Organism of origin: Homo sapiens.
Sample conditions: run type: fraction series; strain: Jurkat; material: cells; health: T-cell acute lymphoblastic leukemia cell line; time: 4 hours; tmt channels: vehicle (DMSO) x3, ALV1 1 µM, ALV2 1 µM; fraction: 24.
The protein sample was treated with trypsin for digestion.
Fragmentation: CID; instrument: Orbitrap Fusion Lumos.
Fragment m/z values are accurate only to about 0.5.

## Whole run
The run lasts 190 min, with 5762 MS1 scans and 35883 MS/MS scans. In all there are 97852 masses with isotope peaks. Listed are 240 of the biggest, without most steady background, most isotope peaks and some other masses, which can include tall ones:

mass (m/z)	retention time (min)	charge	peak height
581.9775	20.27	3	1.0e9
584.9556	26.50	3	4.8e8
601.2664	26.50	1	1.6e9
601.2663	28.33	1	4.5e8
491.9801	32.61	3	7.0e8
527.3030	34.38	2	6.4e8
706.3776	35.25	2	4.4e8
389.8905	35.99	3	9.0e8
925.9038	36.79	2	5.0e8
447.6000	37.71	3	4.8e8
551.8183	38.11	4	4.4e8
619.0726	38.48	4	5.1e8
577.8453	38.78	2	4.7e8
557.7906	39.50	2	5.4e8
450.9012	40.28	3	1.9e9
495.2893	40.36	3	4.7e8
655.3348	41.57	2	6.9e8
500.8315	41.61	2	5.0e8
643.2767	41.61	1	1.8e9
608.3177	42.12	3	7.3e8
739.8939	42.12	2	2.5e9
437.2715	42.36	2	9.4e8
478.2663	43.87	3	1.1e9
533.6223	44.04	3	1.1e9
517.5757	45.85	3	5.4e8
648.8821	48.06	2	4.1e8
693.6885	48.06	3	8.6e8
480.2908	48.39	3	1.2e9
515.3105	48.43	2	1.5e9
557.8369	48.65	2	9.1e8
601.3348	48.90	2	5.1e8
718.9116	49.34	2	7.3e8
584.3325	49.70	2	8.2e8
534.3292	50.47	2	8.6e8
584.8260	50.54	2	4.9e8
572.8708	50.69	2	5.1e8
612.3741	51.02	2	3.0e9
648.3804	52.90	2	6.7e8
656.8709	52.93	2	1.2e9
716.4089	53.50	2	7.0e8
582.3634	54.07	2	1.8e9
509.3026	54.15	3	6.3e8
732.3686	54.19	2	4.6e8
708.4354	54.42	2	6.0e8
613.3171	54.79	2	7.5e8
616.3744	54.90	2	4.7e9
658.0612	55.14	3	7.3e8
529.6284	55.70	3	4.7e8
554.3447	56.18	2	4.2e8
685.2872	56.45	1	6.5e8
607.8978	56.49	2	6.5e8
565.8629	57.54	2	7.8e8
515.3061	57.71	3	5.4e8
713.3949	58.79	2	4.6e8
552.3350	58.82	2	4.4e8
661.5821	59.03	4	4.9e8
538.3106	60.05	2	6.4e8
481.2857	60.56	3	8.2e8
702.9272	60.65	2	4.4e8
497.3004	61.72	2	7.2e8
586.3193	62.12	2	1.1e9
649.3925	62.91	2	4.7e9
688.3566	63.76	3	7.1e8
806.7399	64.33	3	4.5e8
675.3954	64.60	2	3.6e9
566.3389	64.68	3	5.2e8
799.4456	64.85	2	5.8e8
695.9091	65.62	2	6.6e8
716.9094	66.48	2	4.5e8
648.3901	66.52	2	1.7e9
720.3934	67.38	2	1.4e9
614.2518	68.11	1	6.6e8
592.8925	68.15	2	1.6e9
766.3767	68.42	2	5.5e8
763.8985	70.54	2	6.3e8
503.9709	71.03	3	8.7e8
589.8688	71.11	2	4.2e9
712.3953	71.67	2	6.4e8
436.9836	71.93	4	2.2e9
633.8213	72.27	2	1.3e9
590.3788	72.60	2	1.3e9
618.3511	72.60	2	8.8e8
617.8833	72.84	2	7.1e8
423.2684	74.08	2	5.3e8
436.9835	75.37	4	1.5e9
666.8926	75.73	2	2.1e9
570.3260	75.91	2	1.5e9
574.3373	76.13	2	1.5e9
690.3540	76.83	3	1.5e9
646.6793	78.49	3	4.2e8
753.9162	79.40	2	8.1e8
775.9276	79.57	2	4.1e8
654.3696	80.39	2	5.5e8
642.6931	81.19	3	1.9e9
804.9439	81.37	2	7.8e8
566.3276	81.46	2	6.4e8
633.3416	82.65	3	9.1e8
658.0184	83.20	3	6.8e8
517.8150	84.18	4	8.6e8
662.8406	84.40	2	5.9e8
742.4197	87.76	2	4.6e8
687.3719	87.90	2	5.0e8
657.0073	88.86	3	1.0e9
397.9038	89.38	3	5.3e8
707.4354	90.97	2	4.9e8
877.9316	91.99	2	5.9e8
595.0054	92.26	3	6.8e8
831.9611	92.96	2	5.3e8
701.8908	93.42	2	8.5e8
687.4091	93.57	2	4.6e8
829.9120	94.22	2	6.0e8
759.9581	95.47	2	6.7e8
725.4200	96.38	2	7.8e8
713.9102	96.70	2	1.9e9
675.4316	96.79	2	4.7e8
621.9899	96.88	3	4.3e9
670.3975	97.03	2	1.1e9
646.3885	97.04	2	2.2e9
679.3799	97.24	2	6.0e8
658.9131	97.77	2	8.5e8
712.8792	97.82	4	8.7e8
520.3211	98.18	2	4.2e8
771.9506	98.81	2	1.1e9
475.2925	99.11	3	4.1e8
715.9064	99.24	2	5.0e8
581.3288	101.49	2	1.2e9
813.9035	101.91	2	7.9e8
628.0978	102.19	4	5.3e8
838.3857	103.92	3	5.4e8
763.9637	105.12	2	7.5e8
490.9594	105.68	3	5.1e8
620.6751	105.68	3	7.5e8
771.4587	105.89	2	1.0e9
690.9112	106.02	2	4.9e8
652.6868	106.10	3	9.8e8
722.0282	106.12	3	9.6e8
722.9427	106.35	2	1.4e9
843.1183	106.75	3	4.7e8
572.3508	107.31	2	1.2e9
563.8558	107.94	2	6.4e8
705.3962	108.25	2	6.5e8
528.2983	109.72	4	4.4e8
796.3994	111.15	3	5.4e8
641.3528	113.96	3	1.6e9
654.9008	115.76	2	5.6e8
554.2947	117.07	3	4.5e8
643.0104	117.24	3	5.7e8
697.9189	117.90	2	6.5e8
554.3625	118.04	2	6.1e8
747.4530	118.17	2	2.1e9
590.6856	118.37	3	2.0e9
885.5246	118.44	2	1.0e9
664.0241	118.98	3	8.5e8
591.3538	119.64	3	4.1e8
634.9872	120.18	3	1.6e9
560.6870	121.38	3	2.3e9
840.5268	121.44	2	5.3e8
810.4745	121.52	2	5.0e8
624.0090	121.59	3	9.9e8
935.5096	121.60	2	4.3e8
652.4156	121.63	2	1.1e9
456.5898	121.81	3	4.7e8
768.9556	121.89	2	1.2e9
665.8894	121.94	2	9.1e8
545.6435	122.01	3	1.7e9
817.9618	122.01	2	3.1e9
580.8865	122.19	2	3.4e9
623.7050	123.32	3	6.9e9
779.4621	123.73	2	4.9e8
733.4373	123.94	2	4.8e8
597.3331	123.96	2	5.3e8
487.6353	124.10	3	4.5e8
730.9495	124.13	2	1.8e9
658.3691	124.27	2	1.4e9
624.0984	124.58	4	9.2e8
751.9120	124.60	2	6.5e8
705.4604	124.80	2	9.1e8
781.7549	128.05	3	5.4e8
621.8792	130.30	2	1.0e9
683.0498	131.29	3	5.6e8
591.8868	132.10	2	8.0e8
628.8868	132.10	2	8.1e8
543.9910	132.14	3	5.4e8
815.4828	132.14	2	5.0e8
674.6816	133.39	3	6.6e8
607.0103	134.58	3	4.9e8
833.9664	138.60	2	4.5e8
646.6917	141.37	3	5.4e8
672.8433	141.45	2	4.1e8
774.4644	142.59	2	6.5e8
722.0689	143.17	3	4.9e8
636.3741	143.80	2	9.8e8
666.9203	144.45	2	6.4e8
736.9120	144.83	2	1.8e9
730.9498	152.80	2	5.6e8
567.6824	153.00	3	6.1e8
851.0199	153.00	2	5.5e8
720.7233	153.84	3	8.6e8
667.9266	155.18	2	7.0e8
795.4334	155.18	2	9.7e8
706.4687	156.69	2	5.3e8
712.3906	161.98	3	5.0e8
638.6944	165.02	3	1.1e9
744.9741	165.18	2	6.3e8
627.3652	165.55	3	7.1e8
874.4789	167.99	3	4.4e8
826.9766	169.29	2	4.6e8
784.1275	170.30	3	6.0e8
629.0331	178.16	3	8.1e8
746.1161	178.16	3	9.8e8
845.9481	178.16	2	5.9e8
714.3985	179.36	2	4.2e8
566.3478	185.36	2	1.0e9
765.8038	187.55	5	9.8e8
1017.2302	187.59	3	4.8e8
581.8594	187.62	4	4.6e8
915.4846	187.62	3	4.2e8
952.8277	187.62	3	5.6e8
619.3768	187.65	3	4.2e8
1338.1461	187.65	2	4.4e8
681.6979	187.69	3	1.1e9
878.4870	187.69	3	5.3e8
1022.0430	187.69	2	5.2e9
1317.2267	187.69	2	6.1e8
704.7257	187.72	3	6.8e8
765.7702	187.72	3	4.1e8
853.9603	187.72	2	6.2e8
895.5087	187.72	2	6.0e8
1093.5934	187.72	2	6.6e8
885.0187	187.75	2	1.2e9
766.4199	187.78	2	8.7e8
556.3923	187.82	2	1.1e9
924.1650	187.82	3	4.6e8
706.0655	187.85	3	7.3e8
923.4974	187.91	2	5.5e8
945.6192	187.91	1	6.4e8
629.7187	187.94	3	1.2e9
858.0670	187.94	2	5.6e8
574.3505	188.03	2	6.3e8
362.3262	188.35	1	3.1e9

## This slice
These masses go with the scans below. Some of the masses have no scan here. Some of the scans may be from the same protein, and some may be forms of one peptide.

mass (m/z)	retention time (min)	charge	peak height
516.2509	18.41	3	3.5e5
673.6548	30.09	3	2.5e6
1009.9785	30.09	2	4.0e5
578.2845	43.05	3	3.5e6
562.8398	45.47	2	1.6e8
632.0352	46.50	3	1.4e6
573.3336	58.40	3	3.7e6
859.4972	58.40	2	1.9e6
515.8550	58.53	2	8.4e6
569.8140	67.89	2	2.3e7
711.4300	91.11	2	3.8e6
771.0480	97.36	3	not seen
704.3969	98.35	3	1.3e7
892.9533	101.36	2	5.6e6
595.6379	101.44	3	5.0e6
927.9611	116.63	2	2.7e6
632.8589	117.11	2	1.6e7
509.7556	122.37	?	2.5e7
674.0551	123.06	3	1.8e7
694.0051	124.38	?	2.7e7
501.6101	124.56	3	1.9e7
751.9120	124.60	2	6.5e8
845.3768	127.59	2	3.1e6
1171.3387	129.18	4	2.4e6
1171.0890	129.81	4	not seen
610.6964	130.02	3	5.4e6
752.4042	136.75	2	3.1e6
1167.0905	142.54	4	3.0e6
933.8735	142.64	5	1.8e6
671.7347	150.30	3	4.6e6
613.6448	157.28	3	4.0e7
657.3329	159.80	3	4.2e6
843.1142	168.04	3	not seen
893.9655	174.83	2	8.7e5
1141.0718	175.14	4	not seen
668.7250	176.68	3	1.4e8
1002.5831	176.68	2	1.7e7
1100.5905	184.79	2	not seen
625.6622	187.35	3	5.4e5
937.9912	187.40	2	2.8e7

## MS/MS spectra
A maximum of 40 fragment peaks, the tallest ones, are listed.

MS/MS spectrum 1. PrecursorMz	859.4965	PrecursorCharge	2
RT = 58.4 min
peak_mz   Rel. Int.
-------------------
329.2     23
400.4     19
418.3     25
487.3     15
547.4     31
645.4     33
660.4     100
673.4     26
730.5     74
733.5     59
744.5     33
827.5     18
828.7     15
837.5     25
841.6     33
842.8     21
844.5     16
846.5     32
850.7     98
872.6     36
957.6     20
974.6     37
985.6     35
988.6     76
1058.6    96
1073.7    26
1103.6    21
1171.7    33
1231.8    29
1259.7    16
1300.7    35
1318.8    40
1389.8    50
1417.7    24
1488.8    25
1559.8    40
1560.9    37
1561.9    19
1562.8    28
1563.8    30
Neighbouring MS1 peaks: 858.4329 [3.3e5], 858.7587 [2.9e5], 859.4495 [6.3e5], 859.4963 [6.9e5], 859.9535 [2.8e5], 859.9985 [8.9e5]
Hits:
#1 (tmt)-VASGTVQLGENGK(tmt), probability 99%
Marked peaks: b1 = 329.2, b2 = 400.4, b3 = 487.3, y3 = 547.4, b5 = 645.4, y5 = 733.5, b6 = 744.5, a7 = 844.5, y6 = 846.5, precursor-H2O^2+ = 850.7, b7 = 872.6, y7-NH3 or a8 = 957.6, y7 = 974.6, b8 = 985.6, y8 = 1073.7, b10 = 1171.7, y10 = 1231.8, y11 = 1318.8, y12 = 1389.8

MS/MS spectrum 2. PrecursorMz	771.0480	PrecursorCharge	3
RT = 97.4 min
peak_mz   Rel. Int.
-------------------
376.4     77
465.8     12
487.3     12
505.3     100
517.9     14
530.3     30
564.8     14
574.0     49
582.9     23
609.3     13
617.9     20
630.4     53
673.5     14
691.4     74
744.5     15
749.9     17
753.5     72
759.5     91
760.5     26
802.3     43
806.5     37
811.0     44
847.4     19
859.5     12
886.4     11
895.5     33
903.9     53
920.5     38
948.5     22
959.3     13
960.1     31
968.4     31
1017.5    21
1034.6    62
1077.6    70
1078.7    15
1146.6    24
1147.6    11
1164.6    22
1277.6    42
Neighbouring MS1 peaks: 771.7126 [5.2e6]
Hits:
#1 (tmt)-IC(cam)EQSTESLNNDWEK(tmt), probability 99%
Marked peaks: y1 = 376.4, y2-H2O = 487.3, y2 = 505.3, y6^2+ = 517.9, b7-H2O^2+ = 530.3, b8-H2O^2+ = 574.0, b8^2+ = 582.9, y8^2+ = 617.9, b9-H2O^2+ = 630.4, y9-H2O^2+ or y3-H2O = 673.5, y3 = 691.4, b11-H2O^2+ = 744.5, b11^2+ = 753.5, y4 = 806.5, b12^2+ = 811.0, b5 = 847.4, b13^2+ = 903.9, y5 = 920.5, b6 = 948.5, b14^2+ = 968.4, y6-NH3 = 1017.5, y6 = 1034.6, b7 = 1077.6, b7 isotope = 1078.7, b8-H2O = 1146.6, b8 = 1164.6, b9 = 1277.6

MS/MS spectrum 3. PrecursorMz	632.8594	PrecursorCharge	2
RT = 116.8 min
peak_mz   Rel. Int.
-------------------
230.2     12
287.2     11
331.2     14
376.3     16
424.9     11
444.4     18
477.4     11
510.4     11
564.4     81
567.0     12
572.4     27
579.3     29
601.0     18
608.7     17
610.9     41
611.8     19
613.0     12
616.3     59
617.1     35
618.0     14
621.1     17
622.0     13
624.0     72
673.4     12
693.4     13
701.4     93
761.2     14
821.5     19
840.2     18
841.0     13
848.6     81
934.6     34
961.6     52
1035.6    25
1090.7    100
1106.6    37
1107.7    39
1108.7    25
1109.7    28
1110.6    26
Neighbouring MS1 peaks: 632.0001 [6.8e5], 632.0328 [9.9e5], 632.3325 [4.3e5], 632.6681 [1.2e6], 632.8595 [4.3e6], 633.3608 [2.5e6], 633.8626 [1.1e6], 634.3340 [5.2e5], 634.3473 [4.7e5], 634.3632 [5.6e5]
Hits:
#1 (tmt)-TLQEFLER, probability 99%
Marked peaks: y2-NH3 = 287.2, b1 = 331.2, b2 = 444.4, y4 = 564.4, b3 = 572.4, precursor-H2O^2+ = 624.0, a4 = 673.4, y5 = 693.4, b4 = 701.4, y6 = 821.5, b5 = 848.6, y7 = 934.6, b6 = 961.6, b7 = 1090.7

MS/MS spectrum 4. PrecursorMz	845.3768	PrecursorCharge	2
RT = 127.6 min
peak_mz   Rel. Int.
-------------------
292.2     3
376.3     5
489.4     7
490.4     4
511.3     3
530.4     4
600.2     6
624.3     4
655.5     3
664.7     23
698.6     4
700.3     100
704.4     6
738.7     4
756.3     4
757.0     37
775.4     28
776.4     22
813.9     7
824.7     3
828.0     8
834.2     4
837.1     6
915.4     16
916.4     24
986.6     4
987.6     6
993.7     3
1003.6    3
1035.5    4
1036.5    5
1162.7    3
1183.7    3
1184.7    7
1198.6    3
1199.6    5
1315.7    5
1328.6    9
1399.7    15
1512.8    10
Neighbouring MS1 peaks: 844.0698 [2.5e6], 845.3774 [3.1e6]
Hits:
#1 (tmt)-DNNMAPYYEALC(cam), probability 90%
Marked peaks: y2 = 292.2, y5 = 655.5, b4 = 704.4, b5 = 775.4, y7 = 915.4, y8 = 986.6, b7 = 1035.5, b8 = 1198.6, y11-NH3 = 1328.6

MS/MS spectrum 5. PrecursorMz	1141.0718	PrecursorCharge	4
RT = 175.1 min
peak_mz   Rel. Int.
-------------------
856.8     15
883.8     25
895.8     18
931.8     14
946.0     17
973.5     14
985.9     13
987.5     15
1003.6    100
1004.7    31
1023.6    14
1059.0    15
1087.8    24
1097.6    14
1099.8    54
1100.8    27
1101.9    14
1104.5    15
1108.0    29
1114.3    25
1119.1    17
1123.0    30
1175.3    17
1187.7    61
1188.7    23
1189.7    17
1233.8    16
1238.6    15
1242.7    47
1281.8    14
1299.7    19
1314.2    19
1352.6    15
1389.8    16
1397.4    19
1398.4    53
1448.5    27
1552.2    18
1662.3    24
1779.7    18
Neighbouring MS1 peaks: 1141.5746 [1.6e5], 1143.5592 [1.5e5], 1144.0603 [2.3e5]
Hits:
#1 (tmt)-TPQNFSVPSPGPLNTPVNPSSVM(ox)SPAGSSQAEEQQYLDK(tmt) picked at isotope +1, probability 85%
Marked peaks: y13^2+ = 856.8, y5 = 895.8, b7 = 1003.6, b7 isotope = 1004.7, y6 = 1023.6, b19^2+ = 1087.8, b9 = 1187.7, b9 isotope = 1188.7, y21-H2O^2+ = 1233.8, y21^2+ = 1242.7, y8 = 1281.8, y22^2+ = 1299.7, y9 = 1352.6, b25^2+ = 1389.8, y25^2+ = 1448.5, y32^2+ = 1779.7

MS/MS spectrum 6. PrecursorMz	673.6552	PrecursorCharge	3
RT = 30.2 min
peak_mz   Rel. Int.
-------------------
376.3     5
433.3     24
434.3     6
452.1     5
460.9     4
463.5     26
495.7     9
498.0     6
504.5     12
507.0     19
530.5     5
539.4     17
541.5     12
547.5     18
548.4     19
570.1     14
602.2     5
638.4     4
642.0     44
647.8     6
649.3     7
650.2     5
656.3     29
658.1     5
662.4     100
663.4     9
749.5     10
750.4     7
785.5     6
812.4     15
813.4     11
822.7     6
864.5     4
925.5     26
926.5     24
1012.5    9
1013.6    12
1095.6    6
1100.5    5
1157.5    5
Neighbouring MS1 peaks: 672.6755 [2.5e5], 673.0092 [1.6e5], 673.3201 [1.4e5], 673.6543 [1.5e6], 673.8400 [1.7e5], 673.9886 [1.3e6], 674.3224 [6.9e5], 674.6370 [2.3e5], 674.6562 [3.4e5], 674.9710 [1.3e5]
Hits:
#1 (tmt)-DSGC(cam)YISSGNSDNGK(tmt), probability 99%
Marked peaks: y1 = 376.3, y2 = 433.3, y2 isotope = 434.3, y7^2+ = 460.9, b7-H2O^2+ = 498.0, y8^2+ = 504.5, b7^2+ = 507.0, b8-H2O^2+ = 541.5, y3 or y9^2+ = 547.5, b9-H2O^2+ = 570.1, b4 = 649.3, y4 = 662.4, y4 isotope = 663.4, y5 = 749.5, b5 = 812.4, b6 = 925.5, b7 = 1012.5

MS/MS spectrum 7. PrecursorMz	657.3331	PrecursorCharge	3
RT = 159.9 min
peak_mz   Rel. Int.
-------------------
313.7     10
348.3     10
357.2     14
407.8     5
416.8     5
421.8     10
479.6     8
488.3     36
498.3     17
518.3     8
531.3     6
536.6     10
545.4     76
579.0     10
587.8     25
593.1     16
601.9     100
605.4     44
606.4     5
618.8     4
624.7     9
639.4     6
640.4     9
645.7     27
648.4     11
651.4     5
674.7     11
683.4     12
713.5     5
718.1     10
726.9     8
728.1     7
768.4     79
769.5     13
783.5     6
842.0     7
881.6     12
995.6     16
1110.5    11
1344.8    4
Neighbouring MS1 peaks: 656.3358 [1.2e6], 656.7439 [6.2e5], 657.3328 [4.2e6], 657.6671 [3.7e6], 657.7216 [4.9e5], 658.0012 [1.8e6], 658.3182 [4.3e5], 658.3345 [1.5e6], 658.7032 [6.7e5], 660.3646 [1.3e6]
Hits:
#1 (tmt)-MHQSFDNLYSMVLR, probability 99%
Marked peaks: b3^2+ = 313.7, b4^2+ = 357.2, b5-H2O^2+ = 421.8, b6^2+ = 488.3, b2 or y8^2+ = 498.3, y4 = 518.3, b7^2+ = 545.4, b8-H2O^2+ = 593.1, b8^2+ = 601.9, y5 = 605.4, y5 isotope = 606.4, precursor-H2O^3+ = 651.4, b9^2+ = 683.4, b4 = 713.5, b10-H2O^2+ = 718.1, b10^2+ = 726.9, y6 = 768.4, y6 isotope = 769.5, b11-H2O^2+ = 783.5, b12^2+ = 842.0, y7 = 881.6, y8 = 995.6, y9 = 1110.5, y11 = 1344.8

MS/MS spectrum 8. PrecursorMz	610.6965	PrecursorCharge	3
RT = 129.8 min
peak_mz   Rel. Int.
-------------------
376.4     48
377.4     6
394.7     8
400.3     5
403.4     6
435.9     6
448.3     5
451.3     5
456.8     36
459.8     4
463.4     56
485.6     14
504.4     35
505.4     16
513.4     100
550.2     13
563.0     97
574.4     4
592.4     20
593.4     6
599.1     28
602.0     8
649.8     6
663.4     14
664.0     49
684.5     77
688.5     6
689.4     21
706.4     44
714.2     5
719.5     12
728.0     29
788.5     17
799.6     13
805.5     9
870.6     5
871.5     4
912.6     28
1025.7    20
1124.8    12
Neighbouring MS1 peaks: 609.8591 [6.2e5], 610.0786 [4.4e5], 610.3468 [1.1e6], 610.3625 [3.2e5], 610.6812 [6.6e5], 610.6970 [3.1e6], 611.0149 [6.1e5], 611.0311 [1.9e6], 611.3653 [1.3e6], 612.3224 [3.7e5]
Hits:
#1 (tmt)-LNQDVLLVNESK(tmt), probability 99%
Marked peaks: y1 = 376.4, y1 isotope = 377.4, b5^2+ = 400.3, y5^2+ = 403.4, b6^2+ = 456.8, y6^2+ = 459.8, y2 = 463.4, b7-H2O^2+ = 504.4, b7^2+ = 513.4, b8^2+ = 563.0, y3-H2O = 574.4, y3 = 592.4, y3 isotope = 593.4, b10^2+ = 684.5, y4-H2O = 688.5, y4-NH3 = 689.4, y4 = 706.4, b11^2+ = 728.0, y5-NH3 = 788.5, b5 = 799.6, y5 = 805.5, b6 = 912.6, b7 = 1025.7, b8 = 1124.8

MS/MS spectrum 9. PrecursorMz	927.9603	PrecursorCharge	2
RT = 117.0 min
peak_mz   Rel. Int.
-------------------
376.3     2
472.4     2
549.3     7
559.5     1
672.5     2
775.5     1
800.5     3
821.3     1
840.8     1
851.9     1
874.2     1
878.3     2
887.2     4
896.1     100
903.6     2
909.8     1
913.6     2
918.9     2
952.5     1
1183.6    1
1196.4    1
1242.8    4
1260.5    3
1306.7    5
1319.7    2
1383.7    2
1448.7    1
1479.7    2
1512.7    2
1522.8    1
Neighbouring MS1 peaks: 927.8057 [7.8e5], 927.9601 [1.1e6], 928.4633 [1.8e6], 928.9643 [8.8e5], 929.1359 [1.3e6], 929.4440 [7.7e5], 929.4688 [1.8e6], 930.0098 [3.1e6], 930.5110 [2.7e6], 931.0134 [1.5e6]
Hits:
#1 (tmt)-IESIQLM(ox)MDSETGR, probability 60%
#2 (tmt)-IESIQLMM(ox)DSETGR, probability 35%
Marked peaks, taking the likeliest candidate: b2 = 472.4, y5 = 549.3, b4 = 672.5, b5 = 800.5, b6 = 913.6, precursor-H2O^2+ = 918.9, b9 = 1306.7, b11 = 1522.8

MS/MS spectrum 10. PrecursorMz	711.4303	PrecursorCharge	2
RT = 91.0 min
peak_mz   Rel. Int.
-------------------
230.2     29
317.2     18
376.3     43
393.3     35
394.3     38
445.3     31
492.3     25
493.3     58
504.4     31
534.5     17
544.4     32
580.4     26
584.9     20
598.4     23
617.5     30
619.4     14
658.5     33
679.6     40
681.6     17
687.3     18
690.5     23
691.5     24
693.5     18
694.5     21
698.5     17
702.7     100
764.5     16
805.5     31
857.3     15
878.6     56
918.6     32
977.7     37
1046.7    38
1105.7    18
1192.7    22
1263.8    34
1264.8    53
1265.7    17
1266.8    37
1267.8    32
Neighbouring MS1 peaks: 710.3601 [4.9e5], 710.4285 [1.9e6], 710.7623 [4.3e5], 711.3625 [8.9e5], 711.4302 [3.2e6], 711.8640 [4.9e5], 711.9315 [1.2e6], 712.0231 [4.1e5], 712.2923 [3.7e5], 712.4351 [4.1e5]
Hits:
#1 (tmt)-SQVNFLQK(tmt), probability 99%
Marked peaks: b1 = 317.2, y1 = 376.3, b2 = 445.3, y2 = 504.4, b3 = 544.4, y3 = 617.5, b4 = 658.5, precursor-H2O^2+ = 702.7, y4 = 764.5, b5 = 805.5, y5 = 878.6, b6 = 918.6, y6 = 977.7, b7 = 1046.7, y7 = 1105.7

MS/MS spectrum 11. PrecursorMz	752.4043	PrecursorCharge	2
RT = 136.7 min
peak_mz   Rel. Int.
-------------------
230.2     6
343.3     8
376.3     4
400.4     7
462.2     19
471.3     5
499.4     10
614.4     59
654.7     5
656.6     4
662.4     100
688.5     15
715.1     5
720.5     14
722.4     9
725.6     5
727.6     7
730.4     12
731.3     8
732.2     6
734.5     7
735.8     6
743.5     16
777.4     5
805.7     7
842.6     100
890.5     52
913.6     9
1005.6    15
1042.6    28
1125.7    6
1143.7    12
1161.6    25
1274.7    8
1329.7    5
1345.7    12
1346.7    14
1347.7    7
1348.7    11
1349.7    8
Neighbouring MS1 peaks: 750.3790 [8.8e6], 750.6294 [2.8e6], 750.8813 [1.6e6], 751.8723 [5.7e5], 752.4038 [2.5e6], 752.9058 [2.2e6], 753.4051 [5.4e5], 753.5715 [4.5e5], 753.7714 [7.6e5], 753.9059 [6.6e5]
Hits:
#1 (tmt)-LGVDLDAQ(deam)TWR, probability 99%
Marked peaks: b2 = 400.4, y3 = 462.2, a3 = 471.3, b3 = 499.4, b4 = 614.4, y5 = 662.4, b5 = 727.6, precursor-H2O^2+ = 743.5, y6 = 777.4, b6 = 842.6, y7 = 890.5, b7 = 913.6, y8 = 1005.6, b8 = 1042.6, b9-H2O = 1125.7, b9 = 1143.7, y10 = 1161.6, b10 = 1329.7

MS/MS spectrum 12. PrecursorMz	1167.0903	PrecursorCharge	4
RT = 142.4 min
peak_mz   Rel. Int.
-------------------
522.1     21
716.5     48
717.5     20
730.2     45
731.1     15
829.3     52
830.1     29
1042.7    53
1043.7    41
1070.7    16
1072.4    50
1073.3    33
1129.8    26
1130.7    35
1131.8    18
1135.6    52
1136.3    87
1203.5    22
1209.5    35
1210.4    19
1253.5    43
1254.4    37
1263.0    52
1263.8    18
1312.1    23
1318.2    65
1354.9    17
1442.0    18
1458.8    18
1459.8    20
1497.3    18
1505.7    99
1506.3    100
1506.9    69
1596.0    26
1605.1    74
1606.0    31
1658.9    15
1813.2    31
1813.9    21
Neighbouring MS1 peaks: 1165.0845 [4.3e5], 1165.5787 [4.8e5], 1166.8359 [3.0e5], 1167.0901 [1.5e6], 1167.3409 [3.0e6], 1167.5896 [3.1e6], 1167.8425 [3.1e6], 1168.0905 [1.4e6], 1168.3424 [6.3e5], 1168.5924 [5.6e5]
Hits:
#1 (tmt)-IHLLPDLLQQSHSSSTSSTSSSPSSSQPTPTMSPQTPQDK(tmt), probability 90%
Marked peaks: y7^2+ = 522.1, y4 = 716.5, y4 isotope = 717.5, y11^2+ = 730.2, y13^2+ = 829.3, y7 = 1042.7, y7 isotope = 1043.7, y8 = 1129.8, b31^3+ = 1136.3, y22^2+ = 1253.5, y11 = 1458.8, b27^2+ = 1505.7

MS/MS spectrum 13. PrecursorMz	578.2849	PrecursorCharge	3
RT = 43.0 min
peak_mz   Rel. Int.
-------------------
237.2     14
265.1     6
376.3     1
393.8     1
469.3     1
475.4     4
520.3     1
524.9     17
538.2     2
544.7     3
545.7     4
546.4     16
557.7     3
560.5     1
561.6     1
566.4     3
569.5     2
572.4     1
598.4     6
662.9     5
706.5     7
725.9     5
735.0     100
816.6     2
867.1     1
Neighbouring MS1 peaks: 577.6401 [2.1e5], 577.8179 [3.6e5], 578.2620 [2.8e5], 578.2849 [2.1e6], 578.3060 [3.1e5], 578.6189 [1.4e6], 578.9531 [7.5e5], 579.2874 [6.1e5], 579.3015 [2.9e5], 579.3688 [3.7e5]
Hits:
#1 TYGSEFVYSDHAK(tmt), probability 99%
Marked peaks: a2 = 237.2, b2 = 265.1, y6^2+ = 475.4, y7^2+ = 524.9, b5 = 538.2, y12^3+ = 544.7, y8^2+ = 598.4, y9^2+ = 662.9, y10^2+ = 706.5, y11-H2O^2+ = 725.9, y11^2+ = 735.0, y12^2+ = 816.6

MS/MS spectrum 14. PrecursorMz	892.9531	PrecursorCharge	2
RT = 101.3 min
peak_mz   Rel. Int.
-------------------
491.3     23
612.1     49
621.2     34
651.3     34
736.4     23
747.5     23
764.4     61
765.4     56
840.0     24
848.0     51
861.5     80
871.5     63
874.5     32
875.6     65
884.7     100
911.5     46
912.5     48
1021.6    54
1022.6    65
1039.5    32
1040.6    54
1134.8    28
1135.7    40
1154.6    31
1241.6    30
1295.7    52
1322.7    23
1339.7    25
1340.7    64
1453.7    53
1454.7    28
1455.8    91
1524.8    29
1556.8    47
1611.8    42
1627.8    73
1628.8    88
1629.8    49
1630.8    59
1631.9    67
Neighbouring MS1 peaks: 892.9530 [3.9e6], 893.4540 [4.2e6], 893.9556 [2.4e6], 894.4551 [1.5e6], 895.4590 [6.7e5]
Hits:
#1 (tmt)-TC(cam)C(cam)LFQNSVIASR, probability 99%
Marked peaks: b2 = 491.3, b3 = 651.3, a4 = 736.4, b4-NH3 = 747.5, b4 = 764.4, y8 = 874.5, b5 = 911.5, y9 = 1021.6, b6 = 1039.5, y10 = 1134.8, b9-NH3 = 1322.7, b9 = 1339.7

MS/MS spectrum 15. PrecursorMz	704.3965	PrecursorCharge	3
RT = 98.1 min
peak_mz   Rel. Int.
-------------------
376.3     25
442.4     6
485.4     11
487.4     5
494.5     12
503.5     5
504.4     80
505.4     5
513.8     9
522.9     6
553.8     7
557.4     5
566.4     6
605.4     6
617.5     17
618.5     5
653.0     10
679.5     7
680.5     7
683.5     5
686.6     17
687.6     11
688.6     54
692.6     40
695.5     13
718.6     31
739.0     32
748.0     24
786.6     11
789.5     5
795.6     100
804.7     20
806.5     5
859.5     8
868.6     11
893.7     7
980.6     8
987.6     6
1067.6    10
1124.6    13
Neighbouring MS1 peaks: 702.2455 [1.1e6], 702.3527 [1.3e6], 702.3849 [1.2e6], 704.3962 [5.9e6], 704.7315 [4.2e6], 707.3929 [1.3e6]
Hits:
#1 (tmt)-LVYSNSSSGPTATLQK(tmt), probability 99%
Marked peaks: y1 = 376.3, b2 = 442.4, y2-NH3 = 487.4, y7^2+ = 494.5, y2 = 504.4, y2 isotope = 505.4, y8-H2O^2+ = 513.8, y8^2+ = 522.9, b9-H2O^2+ = 553.8, y9-H2O^2+ = 557.4, y9^2+ = 566.4, b3 = 605.4, y3 = 617.5, y3 isotope = 618.5, b11-H2O^2+ = 653.0, b12-H2O^2+ = 688.6, b4 = 692.6, y4 = 718.6, b13-H2O^2+ = 739.0, b13^2+ = 748.0, b14-H2O^2+ = 795.6, b14^2+ = 804.7, b5 = 806.5, b15-H2O^2+ = 859.5, b15^2+ = 868.6, b6 = 893.7, b7 = 980.6, y7 = 987.6, b8 = 1067.6, b9 = 1124.6

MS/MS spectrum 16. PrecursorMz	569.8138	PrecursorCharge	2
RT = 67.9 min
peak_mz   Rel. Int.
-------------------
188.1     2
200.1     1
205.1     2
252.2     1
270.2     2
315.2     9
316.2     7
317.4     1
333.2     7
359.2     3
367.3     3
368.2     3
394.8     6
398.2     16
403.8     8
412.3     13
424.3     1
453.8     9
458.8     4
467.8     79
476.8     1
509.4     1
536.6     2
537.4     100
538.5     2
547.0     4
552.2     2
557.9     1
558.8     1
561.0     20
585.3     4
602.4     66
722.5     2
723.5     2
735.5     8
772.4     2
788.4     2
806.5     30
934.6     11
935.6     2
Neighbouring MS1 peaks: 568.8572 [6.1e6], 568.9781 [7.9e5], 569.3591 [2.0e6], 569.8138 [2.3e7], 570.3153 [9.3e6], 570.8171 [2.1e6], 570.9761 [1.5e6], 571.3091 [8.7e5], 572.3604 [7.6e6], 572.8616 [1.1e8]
Hits:
#1 (tmt)-HGIPTAQW, probability 99%
Marked peaks: y1-NH3 = 188.1, y1 = 205.1, y2-H2O = 315.2, y2 = 333.2, b1 = 367.3, b6^2+ = 403.8, b2 = 424.3, b7^2+ = 467.8, b3 = 537.4, b3 isotope = 538.5, precursor-H2O^2+ = 561.0, y5-NH3 = 585.3, y5 = 602.4, b5 = 735.5, b6 = 806.5, b7 = 934.6, b7 isotope = 935.6

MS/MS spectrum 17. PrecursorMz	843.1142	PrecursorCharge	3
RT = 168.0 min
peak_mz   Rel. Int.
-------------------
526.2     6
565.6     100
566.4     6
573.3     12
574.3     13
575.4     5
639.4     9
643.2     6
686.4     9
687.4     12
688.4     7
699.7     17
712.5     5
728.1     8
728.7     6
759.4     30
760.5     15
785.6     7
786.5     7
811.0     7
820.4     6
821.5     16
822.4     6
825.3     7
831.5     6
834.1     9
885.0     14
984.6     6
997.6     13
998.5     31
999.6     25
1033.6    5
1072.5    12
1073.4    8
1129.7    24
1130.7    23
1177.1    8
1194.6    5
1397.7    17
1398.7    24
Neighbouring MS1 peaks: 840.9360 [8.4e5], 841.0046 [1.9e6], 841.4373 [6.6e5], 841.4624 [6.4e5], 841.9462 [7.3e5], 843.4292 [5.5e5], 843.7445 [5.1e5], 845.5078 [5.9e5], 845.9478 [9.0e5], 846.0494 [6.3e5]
Hits:
#1 (tmt)-MQQAAPTDPDLPPGYVQSLIR picked at isotope +1, probability 90%
Marked peaks: y10^2+ = 565.6, b11^2+ = 699.7, y13^2+ = 728.1, b5 = 759.4, b5 isotope = 760.5, y14^2+ = 785.6, b8 = 1072.5, b8 isotope = 1073.4, y10 = 1129.7, b11 = 1397.7

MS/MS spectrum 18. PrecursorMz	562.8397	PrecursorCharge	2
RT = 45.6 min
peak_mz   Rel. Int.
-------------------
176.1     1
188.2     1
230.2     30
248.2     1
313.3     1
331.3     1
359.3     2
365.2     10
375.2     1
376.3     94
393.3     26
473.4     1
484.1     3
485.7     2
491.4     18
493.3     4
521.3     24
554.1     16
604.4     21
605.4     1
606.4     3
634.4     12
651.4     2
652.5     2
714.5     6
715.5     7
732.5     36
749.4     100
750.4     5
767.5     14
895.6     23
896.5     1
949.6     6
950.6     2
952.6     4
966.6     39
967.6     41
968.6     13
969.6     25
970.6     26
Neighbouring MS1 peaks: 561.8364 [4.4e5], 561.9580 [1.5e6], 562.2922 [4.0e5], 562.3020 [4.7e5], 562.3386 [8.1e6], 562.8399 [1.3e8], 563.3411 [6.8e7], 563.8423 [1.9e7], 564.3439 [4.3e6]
Hits: none found

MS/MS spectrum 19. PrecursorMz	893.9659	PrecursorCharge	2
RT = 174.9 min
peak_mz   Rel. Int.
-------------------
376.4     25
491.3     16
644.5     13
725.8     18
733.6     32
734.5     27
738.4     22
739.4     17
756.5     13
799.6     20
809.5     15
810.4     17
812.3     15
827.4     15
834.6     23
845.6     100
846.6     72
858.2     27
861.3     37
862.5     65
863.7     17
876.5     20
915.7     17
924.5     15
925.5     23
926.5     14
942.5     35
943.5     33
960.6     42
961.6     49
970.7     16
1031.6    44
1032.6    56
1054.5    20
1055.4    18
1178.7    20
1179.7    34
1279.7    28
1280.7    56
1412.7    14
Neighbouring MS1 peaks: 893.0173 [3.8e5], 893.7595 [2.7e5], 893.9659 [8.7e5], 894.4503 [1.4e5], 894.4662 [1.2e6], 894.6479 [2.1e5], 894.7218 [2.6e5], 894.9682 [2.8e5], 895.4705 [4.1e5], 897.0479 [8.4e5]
Hits:
#1 GFGFVTFADPASVDK(tmt), probability 99%
Marked peaks: y1 = 376.4, y2 = 491.3, b7-H2O = 738.4, b7 = 756.5, b8-H2O = 809.5, b8 = 827.4, y6 = 845.6, b9-H2O = 924.5, b9 = 942.5, y7 = 960.6, y8 = 1031.6, y9 = 1178.7, b12-H2O = 1179.7, y10 = 1279.7

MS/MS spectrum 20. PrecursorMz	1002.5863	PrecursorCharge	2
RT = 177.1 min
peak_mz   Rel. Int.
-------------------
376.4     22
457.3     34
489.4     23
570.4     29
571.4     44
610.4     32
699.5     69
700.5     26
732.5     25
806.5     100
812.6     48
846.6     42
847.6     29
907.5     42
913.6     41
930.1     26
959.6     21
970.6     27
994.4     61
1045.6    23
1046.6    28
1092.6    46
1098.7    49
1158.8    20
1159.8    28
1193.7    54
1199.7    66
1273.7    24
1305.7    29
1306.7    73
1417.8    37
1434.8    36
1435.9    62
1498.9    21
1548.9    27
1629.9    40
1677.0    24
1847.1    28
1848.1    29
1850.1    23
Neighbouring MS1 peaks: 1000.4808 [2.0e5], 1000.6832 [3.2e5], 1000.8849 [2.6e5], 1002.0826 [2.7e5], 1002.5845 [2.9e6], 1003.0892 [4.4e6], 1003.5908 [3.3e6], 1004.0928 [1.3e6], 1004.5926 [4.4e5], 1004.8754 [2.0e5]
Hits:
#1 (tmt)-NLIESMQINGSVLK(tmt), probability 99%
Marked peaks: y1 = 376.4, b2 = 457.3, y2 = 489.4, b3 = 570.4, y3-NH3 = 571.4, y9^2+ = 610.4, b4 = 699.5, b4 isotope = 700.5, y5 = 732.5, y6 = 846.6, y6 isotope = 847.6, y7 = 959.6, precursor-NH3^2+ = 994.4, b7 = 1045.6, b8 = 1158.8, y10 = 1305.7, y11-NH3 = 1417.8, y11 = 1434.8, b12-NH3 = 1498.9

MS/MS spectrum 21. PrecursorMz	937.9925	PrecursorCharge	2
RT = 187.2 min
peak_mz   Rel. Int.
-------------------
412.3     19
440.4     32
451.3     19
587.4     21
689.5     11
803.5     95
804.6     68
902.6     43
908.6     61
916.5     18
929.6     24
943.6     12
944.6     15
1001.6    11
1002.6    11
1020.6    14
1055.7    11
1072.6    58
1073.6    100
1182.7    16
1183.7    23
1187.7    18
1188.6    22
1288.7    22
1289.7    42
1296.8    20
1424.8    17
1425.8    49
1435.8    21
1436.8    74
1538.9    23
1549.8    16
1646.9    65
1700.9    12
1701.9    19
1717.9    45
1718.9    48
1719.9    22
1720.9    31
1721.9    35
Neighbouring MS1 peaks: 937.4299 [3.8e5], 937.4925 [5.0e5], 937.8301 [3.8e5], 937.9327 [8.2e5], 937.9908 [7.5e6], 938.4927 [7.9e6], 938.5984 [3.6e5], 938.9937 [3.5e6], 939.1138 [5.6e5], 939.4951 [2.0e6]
Hits:
#1 (tmt)-PIFTDESYLELYR, probability 99%
Marked peaks: a2 = 412.3, b2 = 440.4, y3 = 451.3, b3 = 587.4, b5 = 803.5, y7 = 943.6, b7-H2O = 1001.6, y8 = 1072.6, b8 = 1182.7, y9 = 1187.7, y10 = 1288.7, b10 = 1424.8, y11 = 1435.8, b12 = 1700.9

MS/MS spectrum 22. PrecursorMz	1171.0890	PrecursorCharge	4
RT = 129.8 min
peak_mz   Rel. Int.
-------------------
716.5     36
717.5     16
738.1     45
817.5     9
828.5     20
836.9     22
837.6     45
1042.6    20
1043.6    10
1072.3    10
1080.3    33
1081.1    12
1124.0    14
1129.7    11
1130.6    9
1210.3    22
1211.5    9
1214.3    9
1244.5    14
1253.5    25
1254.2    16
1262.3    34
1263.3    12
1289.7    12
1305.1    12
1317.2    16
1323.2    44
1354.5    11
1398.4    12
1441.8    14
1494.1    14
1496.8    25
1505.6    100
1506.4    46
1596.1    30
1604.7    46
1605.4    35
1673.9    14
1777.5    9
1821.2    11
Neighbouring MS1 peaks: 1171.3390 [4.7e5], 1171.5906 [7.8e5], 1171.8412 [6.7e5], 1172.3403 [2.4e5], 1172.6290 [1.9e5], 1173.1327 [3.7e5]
Relative to scan 12, the neutral mass is about 15.99 Da heavier. The peaks in common include that scan's b27^2+, y4, y7 and y8. Shifted by that mass, divided by the ion's charge: scan 12's y11^2+ to 738.1, y13^2+ to 836.9.
Hits:
#1 (tmt)-IHLLPDLLQQSHSSSTSSTSSSPSSSQPTPTM(ox)SPQTPQDK(tmt), probability 90%
Marked peaks: y4 = 716.5, y4 isotope = 717.5, y11^2+ = 738.1, y5 = 817.5, y13^2+ = 836.9, y7 = 1042.6, y7 isotope = 1043.6, y18^2+ = 1080.3, y8 = 1129.7, y8 isotope = 1130.6, b33^3+ = 1214.3, b22^2+ = 1262.3, y23^2+ = 1305.1, b24^2+ = 1354.5, b27^2+ = 1505.6, b29^2+ = 1604.7

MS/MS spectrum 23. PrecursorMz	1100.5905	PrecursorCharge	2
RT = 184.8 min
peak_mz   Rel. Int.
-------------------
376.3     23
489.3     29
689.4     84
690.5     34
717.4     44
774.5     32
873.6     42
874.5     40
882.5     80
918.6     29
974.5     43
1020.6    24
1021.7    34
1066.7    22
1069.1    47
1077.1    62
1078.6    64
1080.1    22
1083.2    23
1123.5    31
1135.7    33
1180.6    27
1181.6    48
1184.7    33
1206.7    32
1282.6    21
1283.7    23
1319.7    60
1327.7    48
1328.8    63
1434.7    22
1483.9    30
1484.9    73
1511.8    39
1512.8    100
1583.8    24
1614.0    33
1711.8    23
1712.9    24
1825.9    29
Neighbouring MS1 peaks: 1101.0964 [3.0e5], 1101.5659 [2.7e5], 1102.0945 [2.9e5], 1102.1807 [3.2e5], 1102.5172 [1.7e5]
Hits:
#1 (tmt)-MQVEGVFYVNDALEK(tmt), probability 99%
Marked peaks: y1 = 376.3, b2 = 489.3, y4 = 689.4, y4 isotope = 690.5, b4 = 717.4, b5 = 774.5, b6 = 873.6, y6 = 918.6, b7 = 1020.6, y8 = 1180.6, b9 = 1282.6, y9 = 1327.7, y11 = 1483.9, b11 = 1511.8, y13 = 1711.8, y13 isotope = 1712.9

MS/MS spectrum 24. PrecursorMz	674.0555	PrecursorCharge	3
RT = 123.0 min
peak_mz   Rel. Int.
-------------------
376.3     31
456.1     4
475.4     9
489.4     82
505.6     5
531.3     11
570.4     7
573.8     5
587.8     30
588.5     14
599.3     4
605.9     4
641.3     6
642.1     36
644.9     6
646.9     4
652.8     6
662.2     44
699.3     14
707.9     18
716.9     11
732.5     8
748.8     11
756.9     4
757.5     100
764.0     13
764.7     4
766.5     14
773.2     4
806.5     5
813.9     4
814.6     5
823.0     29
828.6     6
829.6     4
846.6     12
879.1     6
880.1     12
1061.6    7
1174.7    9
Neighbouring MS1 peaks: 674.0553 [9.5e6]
Against scan 20, the neutral mass is about 15.99 Da heavier. Shared peaks include scan 20's b4, y1, y2, y5 and y6. Moved by the same mass: scan 20's b7 to 1061.6, b8 to 1174.7.
Hits:
#1 (tmt)-NLIESM(ox)QINGSVLK(tmt), probability 99%
Marked peaks: y1 = 376.3, y2 = 489.4, b7^2+ = 531.3, b8^2+ = 587.8, y3 = 588.5, b9^2+ = 644.9, b4 = 699.3, b11-H2O^2+ = 707.9, b11^2+ or y11-H2O^2+ = 716.9, y5 = 732.5, b12-H2O^2+ = 757.5, b12^2+ = 766.5, b13-H2O^2+ = 813.9, b13^2+ = 823.0, y6-H2O = 828.6, y6 = 846.6, b7 = 1061.6, b8 = 1174.7

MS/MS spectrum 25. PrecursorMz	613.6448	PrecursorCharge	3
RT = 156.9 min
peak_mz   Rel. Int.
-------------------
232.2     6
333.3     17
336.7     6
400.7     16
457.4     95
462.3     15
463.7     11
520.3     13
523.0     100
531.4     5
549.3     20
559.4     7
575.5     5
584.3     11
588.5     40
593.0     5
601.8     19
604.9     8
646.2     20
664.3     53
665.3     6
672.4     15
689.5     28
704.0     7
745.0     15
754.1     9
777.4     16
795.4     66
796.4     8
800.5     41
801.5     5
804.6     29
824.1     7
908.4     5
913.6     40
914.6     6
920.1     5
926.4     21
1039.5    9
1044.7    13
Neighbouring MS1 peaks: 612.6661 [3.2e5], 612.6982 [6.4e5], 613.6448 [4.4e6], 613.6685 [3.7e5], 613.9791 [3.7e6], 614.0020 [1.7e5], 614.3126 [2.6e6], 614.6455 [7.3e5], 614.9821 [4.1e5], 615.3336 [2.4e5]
Hits:
#1 (tmt)-IESIQLMMDSETGR, probability 99%
Marked peaks: y2 = 232.2, y3 = 333.3, b4^2+ = 336.7, b6^2+ = 457.4, y4 = 462.3, y8^2+ = 463.7, y9^2+ = 520.3, b7^2+ = 523.0, y5 = 549.3, b3 = 559.4, y10-H2O^2+ = 575.5, y10^2+ = 584.3, b8^2+ = 588.5, b9^2+ = 646.2, y6 = 664.3, y6 isotope = 665.3, b4 = 672.4, b10^2+ = 689.5, b11-H2O^2+ = 745.0, b11^2+ = 754.1, y7-H2O = 777.4, y7 = 795.4, y7 isotope = 796.4, b5 = 800.5, b5 isotope = 801.5, b12^2+ = 804.6, b13-H2O^2+ = 824.1, y8-H2O = 908.4, b6 = 913.6, b6 isotope = 914.6, y8 = 926.4, y9 = 1039.5, b7 = 1044.7

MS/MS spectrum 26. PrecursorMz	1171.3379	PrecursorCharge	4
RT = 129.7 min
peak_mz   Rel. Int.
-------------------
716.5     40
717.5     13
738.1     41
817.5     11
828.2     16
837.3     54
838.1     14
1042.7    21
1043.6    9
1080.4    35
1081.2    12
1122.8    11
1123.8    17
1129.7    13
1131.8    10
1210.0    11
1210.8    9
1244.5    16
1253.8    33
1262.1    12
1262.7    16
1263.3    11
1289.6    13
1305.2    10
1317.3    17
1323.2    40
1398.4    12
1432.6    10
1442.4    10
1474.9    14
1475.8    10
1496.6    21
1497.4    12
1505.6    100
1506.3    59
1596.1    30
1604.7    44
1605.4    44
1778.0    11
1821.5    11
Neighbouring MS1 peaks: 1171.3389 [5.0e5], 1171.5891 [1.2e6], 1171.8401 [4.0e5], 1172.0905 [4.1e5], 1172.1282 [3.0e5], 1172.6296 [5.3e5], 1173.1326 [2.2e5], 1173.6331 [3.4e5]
Hits:
#1 (tmt)-IHLLPDLLQQSHSSSTSSTSSSPSSSQPTPTM(ox)SPQTPQDK(tmt) picked at isotope +1, probability 80%
Marked peaks: y4 = 716.5, y4 isotope = 717.5, y11^2+ = 738.1, y5 = 817.5, y13^2+ = 837.3, y7 = 1042.7, y7 isotope = 1043.6, y18^2+ = 1080.4, y19^2+ = 1123.8, y8 = 1129.7, b19^2+ = 1131.8, b22^2+ = 1262.1, b26-H2O^2+ = 1432.6, y26^2+ = 1442.4, y11 = 1474.9, y11 isotope = 1475.8, b27-H2O^2+ = 1496.6, b27^2+ = 1505.6, b29^2+ = 1604.7

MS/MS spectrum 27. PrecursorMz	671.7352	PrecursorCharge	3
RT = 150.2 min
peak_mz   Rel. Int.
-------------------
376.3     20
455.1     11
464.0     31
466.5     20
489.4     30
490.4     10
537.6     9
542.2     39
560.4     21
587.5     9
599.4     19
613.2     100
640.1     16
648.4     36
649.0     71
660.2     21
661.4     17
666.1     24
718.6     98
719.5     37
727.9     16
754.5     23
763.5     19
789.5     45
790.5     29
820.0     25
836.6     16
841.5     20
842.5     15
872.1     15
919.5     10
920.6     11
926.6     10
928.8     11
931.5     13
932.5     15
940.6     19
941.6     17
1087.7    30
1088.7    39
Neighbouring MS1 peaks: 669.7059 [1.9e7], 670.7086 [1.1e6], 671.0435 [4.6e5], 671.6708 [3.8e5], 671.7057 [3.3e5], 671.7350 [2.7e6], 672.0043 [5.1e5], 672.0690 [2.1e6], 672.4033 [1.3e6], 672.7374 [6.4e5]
Hits:
#1 (tmt)-QALGLEVFHAGTALK(tmt), probability 99%
Marked peaks: y1 = 376.3, y7^2+ = 464.0, y2 = 489.4, y2 isotope = 490.4, y8^2+ = 537.6, y3 = 560.4, b4 = 599.4, b9^2+ = 613.2, b10^2+ = 648.4, precursor-H2O^3+ = 666.1, y5 = 718.6, y5 isotope = 719.5, y6 = 789.5, y6 isotope = 790.5, b6 = 841.5, y7 = 926.6, b7 = 940.6, b8 = 1087.7

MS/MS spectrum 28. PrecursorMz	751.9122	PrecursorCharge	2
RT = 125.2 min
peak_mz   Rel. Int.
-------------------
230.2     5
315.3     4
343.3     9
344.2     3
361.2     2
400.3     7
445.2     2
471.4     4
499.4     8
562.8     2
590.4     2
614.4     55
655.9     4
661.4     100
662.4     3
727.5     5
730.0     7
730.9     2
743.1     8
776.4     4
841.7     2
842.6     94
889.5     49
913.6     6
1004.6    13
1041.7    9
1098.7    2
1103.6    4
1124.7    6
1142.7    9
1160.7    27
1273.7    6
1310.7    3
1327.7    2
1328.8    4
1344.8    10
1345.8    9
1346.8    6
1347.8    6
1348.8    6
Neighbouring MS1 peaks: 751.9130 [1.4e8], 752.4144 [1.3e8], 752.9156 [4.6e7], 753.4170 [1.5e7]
Compared with scan 11, this peptide measures about 0.98 Da lighter. Shared peaks include that scan's b2, b3, b4, b5, b6 and b7.
Hits:
#1 (tmt)-LGVDLDAQTWR, probability 99%
Marked peaks: a1 = 315.3, b1 = 343.3, y2 = 361.2, b2 = 400.3, a3 = 471.4, b3 = 499.4, y4 = 590.4, b4 = 614.4, y5 = 661.4, y5 isotope = 662.4, b5 = 727.5, precursor-H2O^2+ = 743.1, y6 = 776.4, b6 = 842.6, y7 = 889.5, b7 = 913.6, y8 = 1004.6, b8 = 1041.7, y9 = 1103.6, b9-H2O = 1124.7, b9 = 1142.7, y10 = 1160.7, b10-H2O = 1310.7, b10 = 1328.8

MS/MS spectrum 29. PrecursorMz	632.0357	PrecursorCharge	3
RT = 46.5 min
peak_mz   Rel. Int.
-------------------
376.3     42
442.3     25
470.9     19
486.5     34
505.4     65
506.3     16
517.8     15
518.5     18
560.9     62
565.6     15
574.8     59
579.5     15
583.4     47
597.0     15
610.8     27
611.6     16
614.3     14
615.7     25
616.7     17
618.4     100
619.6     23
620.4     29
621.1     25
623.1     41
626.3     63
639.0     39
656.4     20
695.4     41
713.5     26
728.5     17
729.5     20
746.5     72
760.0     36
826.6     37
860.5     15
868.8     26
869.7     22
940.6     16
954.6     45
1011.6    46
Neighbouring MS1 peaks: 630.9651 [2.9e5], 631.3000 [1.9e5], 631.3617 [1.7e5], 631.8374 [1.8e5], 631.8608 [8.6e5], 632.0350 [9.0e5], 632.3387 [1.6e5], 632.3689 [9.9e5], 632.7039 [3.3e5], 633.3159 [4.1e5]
Hits:
#1 (tmt)-AQVQGLQGHQLEK(tmt), probability 99%
Marked peaks: y1 = 376.3, y5^2+ = 442.3, y6^2+ = 470.9, y2 = 505.4, b9^2+ = 574.8, y3 = 618.4, y3 isotope = 619.6, precursor-H2O^3+ = 626.3, b10^2+ = 639.0, b4 = 656.4, b11^2+ or b5-H2O = 695.4, b5 = 713.5, y4-H2O = 728.5, y4-NH3 = 729.5, y4 = 746.5, b12^2+ = 760.0, b6 = 826.6, y6 = 940.6, b7 = 954.6, b8 = 1011.6

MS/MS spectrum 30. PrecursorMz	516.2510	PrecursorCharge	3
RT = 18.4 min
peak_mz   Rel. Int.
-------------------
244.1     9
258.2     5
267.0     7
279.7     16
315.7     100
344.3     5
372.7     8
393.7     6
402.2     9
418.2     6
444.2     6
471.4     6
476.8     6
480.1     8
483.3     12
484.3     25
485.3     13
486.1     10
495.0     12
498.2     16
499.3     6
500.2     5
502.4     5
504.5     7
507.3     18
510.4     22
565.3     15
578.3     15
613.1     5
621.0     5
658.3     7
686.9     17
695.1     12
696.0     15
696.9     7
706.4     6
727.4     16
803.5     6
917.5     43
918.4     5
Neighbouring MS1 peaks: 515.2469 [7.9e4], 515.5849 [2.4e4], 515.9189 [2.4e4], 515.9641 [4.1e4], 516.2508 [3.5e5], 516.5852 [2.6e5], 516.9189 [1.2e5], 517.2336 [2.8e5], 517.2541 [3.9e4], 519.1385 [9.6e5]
Hits:
#1 (tmt)-REDGGPQC(cam)WGR, probability 99%
Marked peaks: b2^2+ = 258.2, b3^2+ = 315.7, b4^2+ = 344.3, b5^2+ = 372.7, y6^2+ = 402.2, y3 = 418.2, b2-NH3 = 498.2, b2-NH3 isotope = 499.3, precursor-H2O^3+ = 510.4, b8^2+ = 565.3, y4 = 578.3, b9^2+ = 658.3, b10^2+ = 686.9, y5 = 706.4, b5-NH3 = 727.4, y6 = 803.5, y8 = 917.5, y8 isotope = 918.4

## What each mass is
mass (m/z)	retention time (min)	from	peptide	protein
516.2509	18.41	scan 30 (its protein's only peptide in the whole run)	(tmt)-REDGGPQC(cam)WGR	FAM98C (rests on one peptide)
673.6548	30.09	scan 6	(tmt)-DSGC(cam)YISSGNSDNGK(tmt)	SAMSN1
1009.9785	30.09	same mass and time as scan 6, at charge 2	(tmt)-DSGC(cam)YISSGNSDNGK(tmt)	SAMSN1
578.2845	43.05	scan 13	TYGSEFVYSDHAK(tmt)	DNAJC13
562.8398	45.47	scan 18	unknown	-
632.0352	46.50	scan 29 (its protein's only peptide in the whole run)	(tmt)-AQVQGLQGHQLEK(tmt)	ARHGAP31 (rests on one peptide)
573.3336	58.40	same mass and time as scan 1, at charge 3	(tmt)-VASGTVQLGENGK(tmt)	GART
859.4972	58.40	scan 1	(tmt)-VASGTVQLGENGK(tmt)	GART
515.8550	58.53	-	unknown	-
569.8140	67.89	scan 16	(tmt)-HGIPTAQW	GART
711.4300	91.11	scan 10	(tmt)-SQVNFLQK(tmt)	CEP112
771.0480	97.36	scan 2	(tmt)-IC(cam)EQSTESLNNDWEK(tmt)	CEP112
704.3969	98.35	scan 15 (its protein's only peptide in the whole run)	(tmt)-LVYSNSSSGPTATLQK(tmt)	TTLL5 (rests on one peptide)
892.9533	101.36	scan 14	(tmt)-TC(cam)C(cam)LFQNSVIASR	HPS5
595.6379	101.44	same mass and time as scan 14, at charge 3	(tmt)-TC(cam)C(cam)LFQNSVIASR	HPS5
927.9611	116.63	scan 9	(tmt)-IESIQLM(ox)MDSETGR (site uncertain)	RBM39
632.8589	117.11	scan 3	(tmt)-TLQEFLER	SAMSN1
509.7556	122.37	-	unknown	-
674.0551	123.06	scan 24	(tmt)-NLIESM(ox)QINGSVLK(tmt)	GART
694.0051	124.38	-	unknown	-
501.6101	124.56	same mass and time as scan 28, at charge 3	(tmt)-LGVDLDAQTWR	GART
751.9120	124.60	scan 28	(tmt)-LGVDLDAQTWR	GART
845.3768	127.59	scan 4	(tmt)-DNNMAPYYEALC(cam)	PSMD6
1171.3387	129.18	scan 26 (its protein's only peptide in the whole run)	(tmt)-IHLLPDLLQQSHSSSTSSTSSSPSSSQPTPTM(ox)SPQTPQDK(tmt) picked at isotope +1 (uncertain)	MAP4K4, if the peptide is right (rests on one peptide)
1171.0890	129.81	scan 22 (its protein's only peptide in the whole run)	(tmt)-IHLLPDLLQQSHSSSTSSTSSSPSSSQPTPTM(ox)SPQTPQDK(tmt)	MAP4K4 (rests on one peptide)
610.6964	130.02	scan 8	(tmt)-LNQDVLLVNESK(tmt)	HPS5
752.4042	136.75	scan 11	(tmt)-LGVDLDAQ(deam)TWR	GART
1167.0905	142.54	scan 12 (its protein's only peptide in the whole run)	(tmt)-IHLLPDLLQQSHSSSTSSTSSSPSSSQPTPTMSPQTPQDK(tmt)	MAP4K4 (rests on one peptide)
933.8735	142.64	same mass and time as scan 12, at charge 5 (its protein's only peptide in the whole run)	(tmt)-IHLLPDLLQQSHSSSTSSTSSSPSSSQPTPTMSPQTPQDK(tmt)	MAP4K4 (rests on one peptide)
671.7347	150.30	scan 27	(tmt)-QALGLEVFHAGTALK(tmt)	GART
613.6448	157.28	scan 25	(tmt)-IESIQLMMDSETGR	RBM39
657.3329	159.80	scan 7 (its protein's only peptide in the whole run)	(tmt)-MHQSFDNLYSMVLR	ARMH3 (rests on one peptide)
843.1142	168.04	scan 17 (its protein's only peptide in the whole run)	(tmt)-MQQAAPTDPDLPPGYVQSLIR picked at isotope +1	VPS13B (rests on one peptide)
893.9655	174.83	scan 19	GFGFVTFADPASVDK(tmt)	MSI2
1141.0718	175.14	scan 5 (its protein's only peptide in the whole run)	(tmt)-TPQNFSVPSPGPLNTPVNPSSVM(ox)SPAGSSQAEEQQYLDK(tmt) picked at isotope +1	MED15 (rests on one peptide)
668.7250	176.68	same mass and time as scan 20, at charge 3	(tmt)-NLIESMQINGSVLK(tmt)	GART
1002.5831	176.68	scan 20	(tmt)-NLIESMQINGSVLK(tmt)	GART
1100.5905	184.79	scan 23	(tmt)-MQVEGVFYVNDALEK(tmt)	RTCB
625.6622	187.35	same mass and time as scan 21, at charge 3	(tmt)-PIFTDESYLELYR	EXOSC10
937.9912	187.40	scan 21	(tmt)-PIFTDESYLELYR	EXOSC10

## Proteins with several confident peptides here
- Scans 1, 11, 16, 20, 24, 27 and 28: 5 peptides of Trifunctional purine biosynthetic protein adenosine-3 (GART, P22102). These scans cover residues 117-124, 361-375, 698-708, 780-793 and 991-1003 of its 1010 residues.
- Scans 2 and 10: 2 peptides of Centrosomal protein of 112 kDa (CEP112, Q8N8E3). These scans cover residues 343-357 and 932-939 of its 955 residues.
- Scans 3 and 6: 2 peptides of SAM domain-containing protein SAMSN-1 (SAMSN1, Q9NSI8). These scans cover residues 245-252 and 337-351 of its 373 residues.
- Scans 8 and 14: 2 peptides of BLOC-2 complex member HPS5 (HPS5, Q9UPZ3). These scans cover residues 376-388 and 669-680 of its 1129 residues.